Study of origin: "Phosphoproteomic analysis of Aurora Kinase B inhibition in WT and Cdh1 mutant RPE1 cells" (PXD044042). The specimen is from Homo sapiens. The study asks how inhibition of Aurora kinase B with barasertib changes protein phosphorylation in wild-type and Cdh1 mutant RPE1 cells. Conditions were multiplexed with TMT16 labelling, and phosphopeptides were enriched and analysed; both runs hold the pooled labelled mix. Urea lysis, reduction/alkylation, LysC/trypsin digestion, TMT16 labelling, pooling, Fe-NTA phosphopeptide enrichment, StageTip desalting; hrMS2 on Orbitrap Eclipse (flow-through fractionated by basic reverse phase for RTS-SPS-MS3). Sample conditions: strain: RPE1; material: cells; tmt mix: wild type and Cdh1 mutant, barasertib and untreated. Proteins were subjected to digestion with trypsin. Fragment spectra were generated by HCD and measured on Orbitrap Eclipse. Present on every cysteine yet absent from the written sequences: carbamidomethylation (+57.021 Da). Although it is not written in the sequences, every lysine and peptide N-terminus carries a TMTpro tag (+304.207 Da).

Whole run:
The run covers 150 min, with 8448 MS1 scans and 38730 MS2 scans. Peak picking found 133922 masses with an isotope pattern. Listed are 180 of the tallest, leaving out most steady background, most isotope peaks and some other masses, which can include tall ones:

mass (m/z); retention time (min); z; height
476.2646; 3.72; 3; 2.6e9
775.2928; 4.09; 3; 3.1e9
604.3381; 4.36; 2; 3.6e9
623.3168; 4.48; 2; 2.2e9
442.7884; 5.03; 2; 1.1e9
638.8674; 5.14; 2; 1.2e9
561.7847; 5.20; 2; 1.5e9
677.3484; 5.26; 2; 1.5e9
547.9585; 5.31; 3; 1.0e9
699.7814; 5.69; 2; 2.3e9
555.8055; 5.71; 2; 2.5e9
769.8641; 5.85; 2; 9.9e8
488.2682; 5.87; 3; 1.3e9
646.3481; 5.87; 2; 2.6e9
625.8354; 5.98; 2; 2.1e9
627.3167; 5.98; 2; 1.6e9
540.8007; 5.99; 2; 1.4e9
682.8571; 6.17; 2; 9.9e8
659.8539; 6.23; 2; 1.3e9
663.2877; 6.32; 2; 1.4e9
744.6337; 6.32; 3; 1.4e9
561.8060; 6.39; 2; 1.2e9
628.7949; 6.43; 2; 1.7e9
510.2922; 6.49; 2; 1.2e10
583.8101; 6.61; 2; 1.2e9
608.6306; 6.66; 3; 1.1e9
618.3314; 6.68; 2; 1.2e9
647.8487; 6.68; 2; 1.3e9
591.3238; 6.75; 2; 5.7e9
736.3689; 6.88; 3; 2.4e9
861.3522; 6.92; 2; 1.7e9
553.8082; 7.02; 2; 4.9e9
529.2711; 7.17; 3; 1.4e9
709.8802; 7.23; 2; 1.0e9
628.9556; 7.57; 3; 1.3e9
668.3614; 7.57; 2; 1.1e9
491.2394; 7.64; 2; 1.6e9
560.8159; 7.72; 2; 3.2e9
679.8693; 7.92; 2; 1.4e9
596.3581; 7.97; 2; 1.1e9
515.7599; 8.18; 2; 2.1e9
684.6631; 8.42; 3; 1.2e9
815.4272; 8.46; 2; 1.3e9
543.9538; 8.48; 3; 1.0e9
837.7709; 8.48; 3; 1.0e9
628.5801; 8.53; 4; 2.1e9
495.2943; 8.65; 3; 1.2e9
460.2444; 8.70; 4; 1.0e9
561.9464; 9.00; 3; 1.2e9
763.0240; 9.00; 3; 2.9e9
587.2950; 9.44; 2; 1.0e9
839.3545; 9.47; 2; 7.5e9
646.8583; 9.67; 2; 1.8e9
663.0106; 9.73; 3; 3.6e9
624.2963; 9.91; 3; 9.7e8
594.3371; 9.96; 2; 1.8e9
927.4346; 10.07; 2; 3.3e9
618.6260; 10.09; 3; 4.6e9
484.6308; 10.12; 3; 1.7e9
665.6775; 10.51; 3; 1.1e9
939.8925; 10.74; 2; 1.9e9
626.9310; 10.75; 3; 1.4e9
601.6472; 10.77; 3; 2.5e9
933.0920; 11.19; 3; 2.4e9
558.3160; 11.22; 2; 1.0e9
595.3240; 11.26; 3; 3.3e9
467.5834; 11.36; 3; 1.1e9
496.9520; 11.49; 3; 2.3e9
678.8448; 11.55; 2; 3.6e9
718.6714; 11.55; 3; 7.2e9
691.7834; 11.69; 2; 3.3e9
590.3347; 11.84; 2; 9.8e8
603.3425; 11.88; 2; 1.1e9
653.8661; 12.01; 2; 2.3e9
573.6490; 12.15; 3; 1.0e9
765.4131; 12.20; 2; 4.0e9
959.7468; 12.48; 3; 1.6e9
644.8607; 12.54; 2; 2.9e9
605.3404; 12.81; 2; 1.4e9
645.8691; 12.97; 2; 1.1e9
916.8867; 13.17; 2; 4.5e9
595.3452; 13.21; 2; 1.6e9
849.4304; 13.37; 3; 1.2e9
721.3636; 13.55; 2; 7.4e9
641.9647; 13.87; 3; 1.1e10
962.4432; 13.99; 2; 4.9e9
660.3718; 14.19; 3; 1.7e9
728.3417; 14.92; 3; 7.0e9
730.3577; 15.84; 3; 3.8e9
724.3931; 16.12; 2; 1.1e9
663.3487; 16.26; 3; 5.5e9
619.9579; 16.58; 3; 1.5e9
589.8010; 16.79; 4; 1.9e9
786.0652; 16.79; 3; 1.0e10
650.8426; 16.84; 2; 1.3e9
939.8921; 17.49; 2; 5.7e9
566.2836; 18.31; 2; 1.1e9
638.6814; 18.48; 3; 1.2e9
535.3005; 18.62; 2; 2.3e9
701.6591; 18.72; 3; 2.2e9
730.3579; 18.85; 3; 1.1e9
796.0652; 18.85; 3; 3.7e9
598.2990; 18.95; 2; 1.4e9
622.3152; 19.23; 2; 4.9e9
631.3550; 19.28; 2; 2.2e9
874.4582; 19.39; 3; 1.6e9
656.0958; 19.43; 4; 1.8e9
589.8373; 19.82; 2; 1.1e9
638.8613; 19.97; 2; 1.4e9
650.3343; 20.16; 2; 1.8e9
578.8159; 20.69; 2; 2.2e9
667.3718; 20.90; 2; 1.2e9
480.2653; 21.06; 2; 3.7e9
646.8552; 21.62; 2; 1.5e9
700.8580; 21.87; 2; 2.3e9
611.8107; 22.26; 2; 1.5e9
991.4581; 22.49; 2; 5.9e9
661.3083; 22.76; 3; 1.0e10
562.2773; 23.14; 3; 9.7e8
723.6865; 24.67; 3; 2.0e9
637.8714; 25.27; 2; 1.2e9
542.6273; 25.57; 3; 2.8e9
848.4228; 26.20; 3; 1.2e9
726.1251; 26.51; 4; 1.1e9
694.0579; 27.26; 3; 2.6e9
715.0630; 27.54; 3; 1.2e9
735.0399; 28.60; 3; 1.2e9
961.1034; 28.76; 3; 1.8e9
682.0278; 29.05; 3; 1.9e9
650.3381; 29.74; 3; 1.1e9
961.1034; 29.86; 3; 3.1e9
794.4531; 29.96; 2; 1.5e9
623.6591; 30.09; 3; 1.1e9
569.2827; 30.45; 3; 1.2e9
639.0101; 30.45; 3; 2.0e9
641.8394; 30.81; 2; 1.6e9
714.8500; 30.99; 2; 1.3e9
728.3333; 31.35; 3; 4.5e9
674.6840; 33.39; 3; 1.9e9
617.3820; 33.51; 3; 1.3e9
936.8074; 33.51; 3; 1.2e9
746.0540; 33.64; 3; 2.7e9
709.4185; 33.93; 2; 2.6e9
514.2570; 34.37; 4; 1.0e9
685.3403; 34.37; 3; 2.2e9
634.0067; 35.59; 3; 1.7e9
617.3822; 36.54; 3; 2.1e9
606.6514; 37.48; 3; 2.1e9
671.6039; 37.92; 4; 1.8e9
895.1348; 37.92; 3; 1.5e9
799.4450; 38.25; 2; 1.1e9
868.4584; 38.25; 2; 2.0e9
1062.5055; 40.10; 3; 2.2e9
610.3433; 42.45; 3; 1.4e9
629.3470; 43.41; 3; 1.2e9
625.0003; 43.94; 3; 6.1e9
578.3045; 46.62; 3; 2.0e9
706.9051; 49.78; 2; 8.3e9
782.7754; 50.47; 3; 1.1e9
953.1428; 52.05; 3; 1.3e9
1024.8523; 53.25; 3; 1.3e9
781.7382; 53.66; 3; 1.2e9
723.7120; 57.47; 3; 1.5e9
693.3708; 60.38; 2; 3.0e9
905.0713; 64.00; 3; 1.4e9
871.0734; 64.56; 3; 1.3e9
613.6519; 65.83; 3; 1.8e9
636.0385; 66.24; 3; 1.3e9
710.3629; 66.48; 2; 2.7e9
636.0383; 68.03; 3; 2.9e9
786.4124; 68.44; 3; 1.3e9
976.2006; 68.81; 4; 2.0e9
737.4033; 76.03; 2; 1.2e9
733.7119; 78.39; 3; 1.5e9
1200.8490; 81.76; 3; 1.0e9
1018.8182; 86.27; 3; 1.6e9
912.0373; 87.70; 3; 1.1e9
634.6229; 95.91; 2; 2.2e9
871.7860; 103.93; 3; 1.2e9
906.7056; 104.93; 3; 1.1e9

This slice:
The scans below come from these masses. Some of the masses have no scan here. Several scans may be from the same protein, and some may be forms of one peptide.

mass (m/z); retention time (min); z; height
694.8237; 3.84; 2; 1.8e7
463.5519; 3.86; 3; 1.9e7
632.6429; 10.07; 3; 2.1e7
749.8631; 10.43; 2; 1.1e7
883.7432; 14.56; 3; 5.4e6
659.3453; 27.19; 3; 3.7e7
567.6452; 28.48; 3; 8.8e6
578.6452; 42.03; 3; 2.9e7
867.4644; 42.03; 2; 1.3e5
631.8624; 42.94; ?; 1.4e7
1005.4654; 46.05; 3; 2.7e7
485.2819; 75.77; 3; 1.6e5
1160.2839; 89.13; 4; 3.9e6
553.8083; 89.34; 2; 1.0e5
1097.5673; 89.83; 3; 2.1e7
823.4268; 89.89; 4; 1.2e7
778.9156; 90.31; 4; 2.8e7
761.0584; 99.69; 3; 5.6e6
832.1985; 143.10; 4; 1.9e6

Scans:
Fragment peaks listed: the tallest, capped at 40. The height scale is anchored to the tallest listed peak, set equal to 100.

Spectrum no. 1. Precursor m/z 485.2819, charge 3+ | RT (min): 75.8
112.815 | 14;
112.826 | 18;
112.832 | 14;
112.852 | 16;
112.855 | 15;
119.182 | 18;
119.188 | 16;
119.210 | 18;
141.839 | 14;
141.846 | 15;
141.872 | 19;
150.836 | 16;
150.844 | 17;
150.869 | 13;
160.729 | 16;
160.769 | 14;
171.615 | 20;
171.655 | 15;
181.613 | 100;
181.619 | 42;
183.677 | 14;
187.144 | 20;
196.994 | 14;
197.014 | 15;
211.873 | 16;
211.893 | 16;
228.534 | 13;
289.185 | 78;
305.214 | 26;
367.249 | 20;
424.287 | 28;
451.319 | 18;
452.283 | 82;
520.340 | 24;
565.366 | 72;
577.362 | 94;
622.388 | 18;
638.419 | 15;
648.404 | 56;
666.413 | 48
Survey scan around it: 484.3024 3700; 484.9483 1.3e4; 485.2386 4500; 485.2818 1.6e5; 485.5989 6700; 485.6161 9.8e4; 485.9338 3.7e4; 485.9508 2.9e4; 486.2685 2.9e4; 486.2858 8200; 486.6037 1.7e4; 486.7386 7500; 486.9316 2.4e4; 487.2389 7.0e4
Possible identities:
  FLTLGS(ph)K	fairly high, 95%
Source protein: Band 4.1-like protein 2 (EPB41L2, O43491) (or a close relative)
What each peak is: y3-H3PO4(2+) = 289.185, tag ion = 305.214, a1 = 424.287, y1 = 451.319, b1 = 452.283, y2-H3PO4 = 520.340, b2 = 565.366, y3-H3PO4 = 577.362, a3 = 638.419, b3-H2O = 648.404, b3 = 666.413

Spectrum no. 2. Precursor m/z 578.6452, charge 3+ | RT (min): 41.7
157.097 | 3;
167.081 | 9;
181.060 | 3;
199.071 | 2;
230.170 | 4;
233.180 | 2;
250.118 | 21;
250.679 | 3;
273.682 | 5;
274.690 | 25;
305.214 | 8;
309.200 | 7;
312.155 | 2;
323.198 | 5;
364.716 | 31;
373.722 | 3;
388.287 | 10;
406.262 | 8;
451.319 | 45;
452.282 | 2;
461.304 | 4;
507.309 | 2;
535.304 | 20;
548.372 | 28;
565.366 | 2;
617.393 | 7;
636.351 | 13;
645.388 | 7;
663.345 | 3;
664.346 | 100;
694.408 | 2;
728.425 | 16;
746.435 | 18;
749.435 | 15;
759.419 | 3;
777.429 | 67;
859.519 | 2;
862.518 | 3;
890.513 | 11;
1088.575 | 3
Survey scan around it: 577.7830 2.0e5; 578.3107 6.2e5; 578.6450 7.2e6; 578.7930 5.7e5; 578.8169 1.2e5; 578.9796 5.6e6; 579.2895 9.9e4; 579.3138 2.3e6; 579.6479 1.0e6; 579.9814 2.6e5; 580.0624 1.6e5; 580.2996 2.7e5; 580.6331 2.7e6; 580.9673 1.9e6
Possible identities:
  TEELIES(ph)PK	high, 99%
Source protein: Protein SCAF11 (SCAF11, Q99590)
What each peak is: y2(2+) = 274.690, tag ion = 305.214, y3-H3PO4(2+) = 309.200, y4-H3PO4(2+) = 373.722, b1 = 406.262, y1 = 451.319, a2 = 507.309, b2 = 535.304, y2 = 548.372, y3-H3PO4 = 617.393, a3 = 636.351, b3 = 664.346, y4-H3PO4 = 746.435, a4 = 749.435, b4-H2O = 759.419, b4 = 777.429, y5-H3PO4 = 859.519, a5 = 862.518, b5 = 890.513, b7-H3PO4 = 1088.575

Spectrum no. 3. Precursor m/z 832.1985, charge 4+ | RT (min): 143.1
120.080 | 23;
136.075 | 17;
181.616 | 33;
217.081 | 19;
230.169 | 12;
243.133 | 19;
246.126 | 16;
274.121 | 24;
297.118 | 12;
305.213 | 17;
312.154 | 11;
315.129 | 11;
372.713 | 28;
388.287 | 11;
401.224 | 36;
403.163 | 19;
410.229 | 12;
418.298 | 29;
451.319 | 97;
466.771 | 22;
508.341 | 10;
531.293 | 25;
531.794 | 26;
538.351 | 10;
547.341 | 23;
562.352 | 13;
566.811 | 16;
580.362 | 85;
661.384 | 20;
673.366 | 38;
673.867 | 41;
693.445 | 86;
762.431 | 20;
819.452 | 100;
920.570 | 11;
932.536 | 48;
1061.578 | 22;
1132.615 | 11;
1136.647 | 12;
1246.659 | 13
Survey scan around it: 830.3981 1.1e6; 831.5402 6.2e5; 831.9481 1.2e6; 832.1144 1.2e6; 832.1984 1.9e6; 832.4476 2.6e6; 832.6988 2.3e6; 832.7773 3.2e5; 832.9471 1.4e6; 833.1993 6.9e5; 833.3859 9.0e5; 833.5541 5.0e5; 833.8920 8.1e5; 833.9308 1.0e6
Possible identities:
  LENTGIEANVLCLESEISENILEK	high, 99%
Source protein: Protein SCAF11 (SCAF11, Q99590)
What each peak is: internal ES = 217.081, internal IE = 243.133, internal LC-CO = 246.126, internal LC = 274.121, internal EAN-H2O = 297.118, tag ion = 305.213, internal EAN = 315.129, internal CLE = 403.163, b1 = 418.298, y1 = 451.319, b2 = 547.341, y2-H2O = 562.352, y2 = 580.362, b3 = 661.384, y3 = 693.445, b4 = 762.431, b5 = 819.452, y5 = 920.570, b6 = 932.536, b7 = 1061.578, b8 = 1132.615, y7 = 1136.647, b9 = 1246.659

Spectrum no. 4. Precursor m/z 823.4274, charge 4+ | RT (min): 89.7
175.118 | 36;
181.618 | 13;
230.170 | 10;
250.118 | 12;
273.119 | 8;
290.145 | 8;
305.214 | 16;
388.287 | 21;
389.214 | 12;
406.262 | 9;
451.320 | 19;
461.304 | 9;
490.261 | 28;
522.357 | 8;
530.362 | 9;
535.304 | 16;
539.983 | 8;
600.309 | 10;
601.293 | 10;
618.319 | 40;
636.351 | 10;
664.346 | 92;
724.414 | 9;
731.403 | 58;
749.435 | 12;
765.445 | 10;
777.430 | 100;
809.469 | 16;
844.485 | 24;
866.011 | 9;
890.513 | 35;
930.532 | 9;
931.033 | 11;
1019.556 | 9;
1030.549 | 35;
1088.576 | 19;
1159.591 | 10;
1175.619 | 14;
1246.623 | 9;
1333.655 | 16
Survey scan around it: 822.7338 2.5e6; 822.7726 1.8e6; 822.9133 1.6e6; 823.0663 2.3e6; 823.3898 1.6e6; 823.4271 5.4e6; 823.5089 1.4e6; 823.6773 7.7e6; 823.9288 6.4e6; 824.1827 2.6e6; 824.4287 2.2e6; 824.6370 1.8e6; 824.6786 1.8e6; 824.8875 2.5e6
Compared with scan 2, this peptide measures about 1556.77 Da heavier. The peaks in common include scan 2's b1, b2, b3, b4 and b5.
Possible identities:
  TEELIES(ph)PKLESSEGEIIQTVDR	high, 99%
Source protein: Protein SCAF11 (SCAF11, Q99590)
What each peak is: y1 = 175.118, y2-NH3 = 273.119, y2 = 290.145, tag ion = 305.214, y3 = 389.214, b1 = 406.262, y4 = 490.261, internal PK = 530.362, b2 = 535.304, y5-H2O = 600.309, y5-NH3 = 601.293, y5 = 618.319, a3 = 636.351, b3 = 664.346, y6 = 731.403, a4 = 749.435, b4 = 777.430, b9-H3PO4(2+) = 809.469, y7 = 844.485, b10-H3PO4(2+) = 866.011, b5 = 890.513, b11-H3PO4(2+) = 930.532, b11-H3PO4(2+)+i = 931.033, b6 = 1019.556, y9 = 1030.549, b7-H3PO4 = 1088.576, y10 = 1159.591, y11 = 1246.623, y12 = 1333.655

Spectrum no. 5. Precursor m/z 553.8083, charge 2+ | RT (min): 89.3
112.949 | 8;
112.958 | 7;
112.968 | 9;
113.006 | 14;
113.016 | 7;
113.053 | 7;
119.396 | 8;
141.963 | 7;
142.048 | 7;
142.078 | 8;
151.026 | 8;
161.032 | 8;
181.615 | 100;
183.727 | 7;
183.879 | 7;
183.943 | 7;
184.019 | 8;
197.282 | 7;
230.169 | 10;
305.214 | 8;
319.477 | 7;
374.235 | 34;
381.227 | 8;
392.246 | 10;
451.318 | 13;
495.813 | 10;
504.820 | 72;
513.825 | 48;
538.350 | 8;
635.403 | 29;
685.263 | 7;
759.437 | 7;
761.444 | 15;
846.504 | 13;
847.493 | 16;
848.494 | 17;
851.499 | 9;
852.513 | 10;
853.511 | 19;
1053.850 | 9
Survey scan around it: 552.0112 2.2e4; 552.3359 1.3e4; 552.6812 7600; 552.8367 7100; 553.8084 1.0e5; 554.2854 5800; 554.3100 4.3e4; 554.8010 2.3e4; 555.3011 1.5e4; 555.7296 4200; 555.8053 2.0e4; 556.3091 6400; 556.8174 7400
Possible identities: unknown

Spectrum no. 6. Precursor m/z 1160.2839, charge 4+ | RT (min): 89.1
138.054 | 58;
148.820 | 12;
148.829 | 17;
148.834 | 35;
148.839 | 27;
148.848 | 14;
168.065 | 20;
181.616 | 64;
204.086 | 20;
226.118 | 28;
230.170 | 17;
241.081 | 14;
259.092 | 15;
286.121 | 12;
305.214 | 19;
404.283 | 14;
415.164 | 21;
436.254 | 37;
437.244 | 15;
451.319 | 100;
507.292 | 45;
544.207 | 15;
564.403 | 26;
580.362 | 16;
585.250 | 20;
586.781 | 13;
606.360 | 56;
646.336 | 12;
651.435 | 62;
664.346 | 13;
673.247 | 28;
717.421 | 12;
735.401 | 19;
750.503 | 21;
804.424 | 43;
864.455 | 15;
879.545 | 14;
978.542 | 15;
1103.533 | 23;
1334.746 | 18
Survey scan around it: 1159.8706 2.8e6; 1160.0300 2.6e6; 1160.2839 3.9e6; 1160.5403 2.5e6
Possible identities:
  MAVES(ph)PSDSAENGQQIMDEPMGEEEINPQTEEVSIK isolated at M+1	medium, 80%
Source protein: Ribosomal protein S6 kinase alpha-3 (RPS6KA3, P51812), if the peptide is right
What each peak is: internal PQ = 226.118, internal EE-H2O = 241.081, internal EE = 259.092, internal PMG = 286.121, tag ion = 305.214, internal EPMG = 415.164, b1 = 436.254, y1 = 451.319, b2 = 507.292, internal PMGEE = 544.207, y2 = 564.403, internal PQTEE = 585.250, b3 = 606.360, y3 = 651.435, internal PMGEEE = 673.247, b4 = 735.401, y4 = 750.503, b5-H3PO4 = 804.424, y5 = 879.545, b8-H3PO4 = 1103.533, y9 = 1334.746

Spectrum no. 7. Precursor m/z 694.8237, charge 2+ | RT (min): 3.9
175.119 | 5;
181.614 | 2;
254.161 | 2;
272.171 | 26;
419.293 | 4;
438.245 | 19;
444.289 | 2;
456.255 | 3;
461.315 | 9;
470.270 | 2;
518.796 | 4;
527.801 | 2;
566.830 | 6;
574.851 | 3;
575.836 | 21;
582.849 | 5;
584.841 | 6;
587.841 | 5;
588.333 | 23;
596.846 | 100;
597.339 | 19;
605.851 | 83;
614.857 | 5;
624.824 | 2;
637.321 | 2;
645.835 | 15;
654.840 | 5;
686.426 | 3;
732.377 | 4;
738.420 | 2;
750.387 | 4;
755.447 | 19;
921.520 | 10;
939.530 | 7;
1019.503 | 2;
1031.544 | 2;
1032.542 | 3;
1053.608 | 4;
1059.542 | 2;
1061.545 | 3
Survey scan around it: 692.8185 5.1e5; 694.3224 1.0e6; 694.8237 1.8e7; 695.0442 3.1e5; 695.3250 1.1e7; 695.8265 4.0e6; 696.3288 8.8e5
Possible identities:
  RPQS(ph)PS(ph)PR	high, 99%
Source protein: Protein SCAF11 (SCAF11, Q99590)
What each peak is: y1 = 175.119, y2-H2O = 254.161, y2 = 272.171, y4-H3PO4 = 438.245, b1 = 461.315, parent-H3PO4(2+) = 645.835, b3 = 686.426, b4-H3PO4 = 755.447, b6-H3PO4 = 1019.503

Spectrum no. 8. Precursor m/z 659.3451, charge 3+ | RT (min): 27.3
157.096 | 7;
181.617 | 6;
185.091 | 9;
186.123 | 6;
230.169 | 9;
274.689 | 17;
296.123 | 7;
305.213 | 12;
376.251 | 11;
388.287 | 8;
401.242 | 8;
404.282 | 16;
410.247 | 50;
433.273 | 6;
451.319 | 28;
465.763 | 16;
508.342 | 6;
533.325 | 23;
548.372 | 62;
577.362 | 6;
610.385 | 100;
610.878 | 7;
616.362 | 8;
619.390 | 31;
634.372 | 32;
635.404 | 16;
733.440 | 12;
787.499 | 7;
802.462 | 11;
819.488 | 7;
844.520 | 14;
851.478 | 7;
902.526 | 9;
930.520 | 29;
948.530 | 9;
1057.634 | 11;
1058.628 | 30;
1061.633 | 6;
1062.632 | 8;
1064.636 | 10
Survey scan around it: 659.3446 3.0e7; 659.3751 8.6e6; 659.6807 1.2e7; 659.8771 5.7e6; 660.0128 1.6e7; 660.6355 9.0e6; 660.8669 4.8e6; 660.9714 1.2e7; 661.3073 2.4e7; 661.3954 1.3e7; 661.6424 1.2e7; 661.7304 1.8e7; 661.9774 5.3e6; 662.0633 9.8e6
Possible identities:
  VETVS(ph)QPSESPK	fairly high, 95%
Source protein: Protein SCAF11 (SCAF11, Q99590)
What each peak is: internal PS-CO = 157.096, internal PS = 185.091, y2(2+) = 274.689, tag ion = 305.213, b1 = 404.282, y1 = 451.319, y6-H2O(2+) = 465.763, b2 = 533.325, y2 = 548.372, b3-H2O = 616.362, b3 = 634.372, y3 = 635.404, b4 = 733.440, b5-H3PO4 = 802.462, y5 = 851.478, b6-H3PO4 = 930.520, y6 = 948.530

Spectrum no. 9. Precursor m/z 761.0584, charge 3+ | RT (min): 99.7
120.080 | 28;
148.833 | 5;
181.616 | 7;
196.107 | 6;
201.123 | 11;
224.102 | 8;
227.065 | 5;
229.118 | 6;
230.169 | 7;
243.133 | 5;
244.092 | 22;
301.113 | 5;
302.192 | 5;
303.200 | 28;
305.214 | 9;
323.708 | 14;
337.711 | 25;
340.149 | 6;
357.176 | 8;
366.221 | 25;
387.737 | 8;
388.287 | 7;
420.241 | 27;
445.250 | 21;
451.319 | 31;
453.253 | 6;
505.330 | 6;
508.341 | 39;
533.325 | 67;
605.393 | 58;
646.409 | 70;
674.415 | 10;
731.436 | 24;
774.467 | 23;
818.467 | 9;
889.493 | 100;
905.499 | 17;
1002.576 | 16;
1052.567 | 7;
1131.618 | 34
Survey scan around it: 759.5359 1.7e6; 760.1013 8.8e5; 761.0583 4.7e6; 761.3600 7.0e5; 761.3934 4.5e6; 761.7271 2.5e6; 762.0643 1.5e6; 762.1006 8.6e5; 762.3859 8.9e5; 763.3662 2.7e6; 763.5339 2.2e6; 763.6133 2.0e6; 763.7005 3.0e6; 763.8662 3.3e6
Possible identities: not identified

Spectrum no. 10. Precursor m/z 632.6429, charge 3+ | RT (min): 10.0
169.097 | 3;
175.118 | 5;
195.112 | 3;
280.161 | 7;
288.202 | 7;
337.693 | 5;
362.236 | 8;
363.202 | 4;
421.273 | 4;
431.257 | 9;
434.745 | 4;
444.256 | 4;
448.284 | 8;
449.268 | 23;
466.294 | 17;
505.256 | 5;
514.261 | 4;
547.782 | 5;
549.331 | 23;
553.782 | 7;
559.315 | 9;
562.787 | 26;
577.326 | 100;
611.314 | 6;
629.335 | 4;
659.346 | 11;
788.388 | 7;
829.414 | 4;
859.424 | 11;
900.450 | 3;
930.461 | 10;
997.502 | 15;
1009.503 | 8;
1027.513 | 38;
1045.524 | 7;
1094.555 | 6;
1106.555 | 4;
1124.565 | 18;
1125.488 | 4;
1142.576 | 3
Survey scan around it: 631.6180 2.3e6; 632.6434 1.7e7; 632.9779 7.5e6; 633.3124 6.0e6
Possible identities:
  GSQPPPAAESQSS(ph)LR	low, 50%
  GSQPPPAAESQS(ph)SLR	very low, 35%
  GSQPPPAAES(ph)QSSLR	very low, 15%
Localization is not certain.
Source protein: Band 4.1-like protein 2 (EPB41L2, O43491)
What each peak is for the first candidate: internal PA = 169.097, y1 = 175.118, internal PP = 195.112, y2 = 288.202, b1 = 362.236, internal PPPA = 363.202, a2 = 421.273, b2-H2O = 431.257, y4-H3PO4 = 444.256, b2 = 449.268, y10-H3PO4(2+) = 514.261, a3 = 549.331, b3-H2O = 559.315, y11-H3PO4(2+) = 562.787, b3 = 577.326, y12-H3PO4(2+) = 611.314, y6-H3PO4 = 659.346, y7-H3PO4 = 788.388, y8-H3PO4 = 859.424, y9-H3PO4 = 930.461, y10-H3PO4 = 1027.513, y11-H3PO4 = 1124.565, y10 = 1125.488

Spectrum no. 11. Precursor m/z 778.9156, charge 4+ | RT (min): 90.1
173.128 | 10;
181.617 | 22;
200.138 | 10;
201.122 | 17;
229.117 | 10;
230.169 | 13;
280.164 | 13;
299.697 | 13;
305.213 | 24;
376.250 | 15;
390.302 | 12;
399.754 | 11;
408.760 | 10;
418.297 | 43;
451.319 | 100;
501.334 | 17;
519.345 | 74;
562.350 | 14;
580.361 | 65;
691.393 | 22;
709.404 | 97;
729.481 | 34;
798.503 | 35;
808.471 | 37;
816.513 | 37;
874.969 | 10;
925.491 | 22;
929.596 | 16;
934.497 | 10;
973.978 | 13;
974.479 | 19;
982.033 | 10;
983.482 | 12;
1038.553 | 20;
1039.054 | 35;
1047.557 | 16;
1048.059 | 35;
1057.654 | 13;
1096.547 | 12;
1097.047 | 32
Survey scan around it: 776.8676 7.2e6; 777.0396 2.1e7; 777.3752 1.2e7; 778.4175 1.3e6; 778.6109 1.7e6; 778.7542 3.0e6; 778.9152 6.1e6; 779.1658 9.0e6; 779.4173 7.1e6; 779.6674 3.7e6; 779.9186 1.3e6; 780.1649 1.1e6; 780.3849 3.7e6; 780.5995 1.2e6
Possible identities:
  ITPLSLQTQGSS(ph)HETLNIVEEK	very low, 35%
  ITPLSLQTQGS(ph)SHETLNIVEEK	very low, 35%
  ITPLSLQTQGSSHET(ph)LNIVEEK	very low, 20%
  ITPLSLQT(ph)QGSSHETLNIVEEK	very low, 10%
Localization is not certain.
Source protein: Band 4.1-like protein 2 (EPB41L2, O43491)
What each peak is for the first candidate: internal LS-CO = 173.128, internal LS = 201.122, internal VE = 229.117, tag ion = 305.213, a1 = 390.302, b1 = 418.297, y1 = 451.319, b2-H2O = 501.334, b2 = 519.345, y2-H2O = 562.350, y2 = 580.361, y3-H2O = 691.393, y3 = 709.404, b4 = 729.481, b5-H2O = 798.503, y4 = 808.471, b5 = 816.513, b6 = 929.596, b15-H2O(2+) = 973.978, b15-NH3(2+) = 974.479, b17-H3PO4(2+) = 1047.557, b17-H3PO4(2+)+i = 1048.059, b7 = 1057.654, b17(2+) = 1096.547

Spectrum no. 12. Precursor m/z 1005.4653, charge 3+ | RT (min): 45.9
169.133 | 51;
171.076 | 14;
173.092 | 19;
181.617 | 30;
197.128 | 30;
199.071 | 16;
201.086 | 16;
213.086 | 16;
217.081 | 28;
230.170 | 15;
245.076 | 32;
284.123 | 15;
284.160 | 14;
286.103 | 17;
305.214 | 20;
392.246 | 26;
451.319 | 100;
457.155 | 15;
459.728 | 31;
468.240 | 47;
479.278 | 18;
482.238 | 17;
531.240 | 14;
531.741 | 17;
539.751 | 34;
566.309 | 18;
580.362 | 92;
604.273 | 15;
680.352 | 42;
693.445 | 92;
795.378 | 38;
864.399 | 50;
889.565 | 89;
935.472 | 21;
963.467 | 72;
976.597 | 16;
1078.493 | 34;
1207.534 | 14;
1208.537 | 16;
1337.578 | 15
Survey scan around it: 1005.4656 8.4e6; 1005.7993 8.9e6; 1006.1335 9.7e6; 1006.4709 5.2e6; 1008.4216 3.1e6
Possible identities:
  SSSNDS(ph)VDEETAESDTSPVLEK	high, 99%
Source protein: Protein SCAF11 (SCAF11, Q99590)
What each peak is: internal PV-CO = 169.133, internal TA = 173.092, internal PV = 197.128, internal ES-H2O = 199.071, internal AE = 201.086, internal ES = 217.081, internal DE = 245.076, internal SPV = 284.160, tag ion = 305.214, b1 = 392.246, y1 = 451.319, b2 = 479.278, b3 = 566.309, y2 = 580.362, b4 = 680.352, y3 = 693.445, b5 = 795.378, b6-H3PO4 = 864.399, y5 = 889.565, b7-H3PO4 = 963.467, y6 = 976.597, b8-H3PO4 = 1078.493, b9-H3PO4 = 1207.534, b9-H3PO4+i = 1208.537

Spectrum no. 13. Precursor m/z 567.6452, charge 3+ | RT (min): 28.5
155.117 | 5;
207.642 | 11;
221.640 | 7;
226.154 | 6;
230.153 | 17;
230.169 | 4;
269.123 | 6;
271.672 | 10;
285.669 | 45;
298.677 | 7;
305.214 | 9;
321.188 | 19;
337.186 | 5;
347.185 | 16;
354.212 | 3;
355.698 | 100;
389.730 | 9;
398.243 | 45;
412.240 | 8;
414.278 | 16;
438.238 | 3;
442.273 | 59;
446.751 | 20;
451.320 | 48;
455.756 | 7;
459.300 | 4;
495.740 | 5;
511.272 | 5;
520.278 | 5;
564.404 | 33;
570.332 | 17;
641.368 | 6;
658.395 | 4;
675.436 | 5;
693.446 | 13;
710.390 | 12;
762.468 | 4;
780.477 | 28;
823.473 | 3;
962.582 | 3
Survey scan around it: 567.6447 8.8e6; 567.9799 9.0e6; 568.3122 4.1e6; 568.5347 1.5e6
Possible identities:
  HQAS(ph)ISELK	high, 99%
Source protein: Band 4.1-like protein 2 (EPB41L2, O43491)
What each peak is: b1(2+) = 221.640, b2(2+) = 285.669, tag ion = 305.214, b3(2+) = 321.188, b4-H3PO4(2+) = 355.698, b5-H3PO4(2+) = 412.240, a1 = 414.278, b1 = 442.273, y1 = 451.320, b6-H3PO4(2+) = 455.756, b6-H2O(2+) = 495.740, b7-H3PO4(2+) = 520.278, y2 = 564.404, b2 = 570.332, b3 = 641.368, y3-H2O = 675.436, y3 = 693.446, b4-H3PO4 = 710.390, y4-H2O = 762.468, y4 = 780.477, b5-H3PO4 = 823.473, y6-H3PO4 = 962.582

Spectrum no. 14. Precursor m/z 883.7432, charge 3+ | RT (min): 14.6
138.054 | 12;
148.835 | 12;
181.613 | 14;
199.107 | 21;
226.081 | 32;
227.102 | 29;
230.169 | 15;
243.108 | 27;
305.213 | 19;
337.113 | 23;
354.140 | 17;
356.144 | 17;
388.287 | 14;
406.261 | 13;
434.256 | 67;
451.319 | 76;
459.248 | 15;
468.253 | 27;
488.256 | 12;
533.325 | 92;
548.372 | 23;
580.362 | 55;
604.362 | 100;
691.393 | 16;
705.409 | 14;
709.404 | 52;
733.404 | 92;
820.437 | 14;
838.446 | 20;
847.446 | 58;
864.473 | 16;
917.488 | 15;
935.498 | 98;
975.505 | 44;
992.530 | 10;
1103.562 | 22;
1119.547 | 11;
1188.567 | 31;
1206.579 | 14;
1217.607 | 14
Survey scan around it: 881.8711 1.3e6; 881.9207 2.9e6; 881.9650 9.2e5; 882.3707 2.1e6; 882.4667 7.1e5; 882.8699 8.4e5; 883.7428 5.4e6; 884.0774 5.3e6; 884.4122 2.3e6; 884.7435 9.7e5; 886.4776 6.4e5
Possible identities:
  EVAENQQNQSS(ph)DPEEEK	fairly high, 85%
  EVAENQQNQS(ph)SDPEEEK	very low, 15%
Localization is not certain.
Source protein: Band 4.1-like protein 2 (EPB41L2, O43491)
What each peak is for the first candidate: internal PE-CO = 199.107, internal PE = 227.102, internal NQ = 243.108, tag ion = 305.213, internal PEE = 356.144, a1 = 406.261, b1 = 434.256, y1 = 451.319, y5-H2O(2+) = 459.248, y5(2+) = 468.253, b2 = 533.325, y2 = 580.362, b3 = 604.362, y3-H2O = 691.393, a4 = 705.409, y3 = 709.404, b4 = 733.404, y4-H2O = 820.437, y4 = 838.446, b5 = 847.446, y5-H2O = 917.488, y5 = 935.498, b6 = 975.505, b7 = 1103.562, y7-H3PO4 = 1119.547, y8-H3PO4 = 1206.579, b8 = 1217.607

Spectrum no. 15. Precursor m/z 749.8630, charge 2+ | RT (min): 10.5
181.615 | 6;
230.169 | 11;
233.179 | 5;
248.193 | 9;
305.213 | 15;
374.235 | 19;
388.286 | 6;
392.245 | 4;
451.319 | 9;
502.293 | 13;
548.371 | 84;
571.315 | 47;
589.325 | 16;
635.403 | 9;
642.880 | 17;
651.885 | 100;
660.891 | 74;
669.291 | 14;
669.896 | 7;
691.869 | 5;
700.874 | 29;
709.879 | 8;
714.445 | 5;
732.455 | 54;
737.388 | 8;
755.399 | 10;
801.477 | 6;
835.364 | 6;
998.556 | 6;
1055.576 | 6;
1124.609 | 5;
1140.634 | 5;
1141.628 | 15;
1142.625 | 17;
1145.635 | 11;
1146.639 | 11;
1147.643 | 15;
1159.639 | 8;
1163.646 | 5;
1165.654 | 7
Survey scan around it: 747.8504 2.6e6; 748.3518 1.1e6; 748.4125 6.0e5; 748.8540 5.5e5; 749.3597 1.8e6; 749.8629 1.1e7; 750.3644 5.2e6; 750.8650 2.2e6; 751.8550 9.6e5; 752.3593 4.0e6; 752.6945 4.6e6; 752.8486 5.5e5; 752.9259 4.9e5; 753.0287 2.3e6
Possible identities:
  S(ph)QS(ph)PSPK	high, 98%
Source protein: Protein SCAF11 (SCAF11, Q99590)
What each peak is: tag ion = 305.213, y1 = 451.319, b2-H3PO4 = 502.293, y2 = 548.371, y3 = 635.403, b3-H3PO4 = 669.291, parent-H3PO4(2+) = 700.874, y4-H2O = 714.445, y4 = 732.455, y5-H3PO4 = 801.477

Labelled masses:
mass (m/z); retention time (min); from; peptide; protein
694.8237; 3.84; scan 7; RPQS(ph)PS(ph)PR; SCAF11
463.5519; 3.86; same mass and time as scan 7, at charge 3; RPQS(ph)PS(ph)PR; SCAF11
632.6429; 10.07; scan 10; GSQPPPAAESQSS(ph)LR (site uncertain); EPB41L2
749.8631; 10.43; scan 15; S(ph)QS(ph)PSPK; SCAF11
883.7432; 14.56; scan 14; EVAENQQNQSS(ph)DPEEEK (site uncertain); EPB41L2
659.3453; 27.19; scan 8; VETVS(ph)QPSESPK; SCAF11
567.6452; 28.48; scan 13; HQAS(ph)ISELK; EPB41L2
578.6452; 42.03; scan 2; TEELIES(ph)PK; SCAF11
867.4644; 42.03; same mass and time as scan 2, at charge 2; TEELIES(ph)PK; SCAF11
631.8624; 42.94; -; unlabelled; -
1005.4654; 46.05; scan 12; SSSNDS(ph)VDEETAESDTSPVLEK; SCAF11
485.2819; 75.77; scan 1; FLTLGS(ph)K; EPB41L2 (or a close relative)
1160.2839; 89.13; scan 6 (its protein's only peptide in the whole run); MAVES(ph)PSDSAENGQQIMDEPMGEEEINPQTEEVSIK isolated at M+1 (uncertain); RPS6KA3, if the peptide is right (rests on one peptide)
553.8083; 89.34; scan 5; unlabelled; -
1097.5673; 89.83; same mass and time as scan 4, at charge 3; TEELIES(ph)PKLESSEGEIIQTVDR; SCAF11
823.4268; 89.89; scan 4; TEELIES(ph)PKLESSEGEIIQTVDR; SCAF11
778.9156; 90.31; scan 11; ITPLSLQTQGSS(ph)HETLNIVEEK (site uncertain); EPB41L2
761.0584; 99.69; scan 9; unlabelled; -
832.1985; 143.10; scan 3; LENTGIEANVLCLESEISENILEK; SCAF11

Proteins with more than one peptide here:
- Scans 1, 10, 11, 13 and 14: 5 peptides of Band 4.1-like protein 2 (EPB41L2, O43491). These scans cover residues 29-60, 508-514, 644-652 and 672-693 of its 1005 residues. 1 of the peptides could also come from a close relative.
- Scans 2, 3, 4, 7, 8, 12 and 15: 7 peptides of Protein SCAF11 (SCAF11, Q99590). These scans cover residues 400-421, 495-518, 602-624, 767-778, 813-820 and 830-836 of its 1463 residues.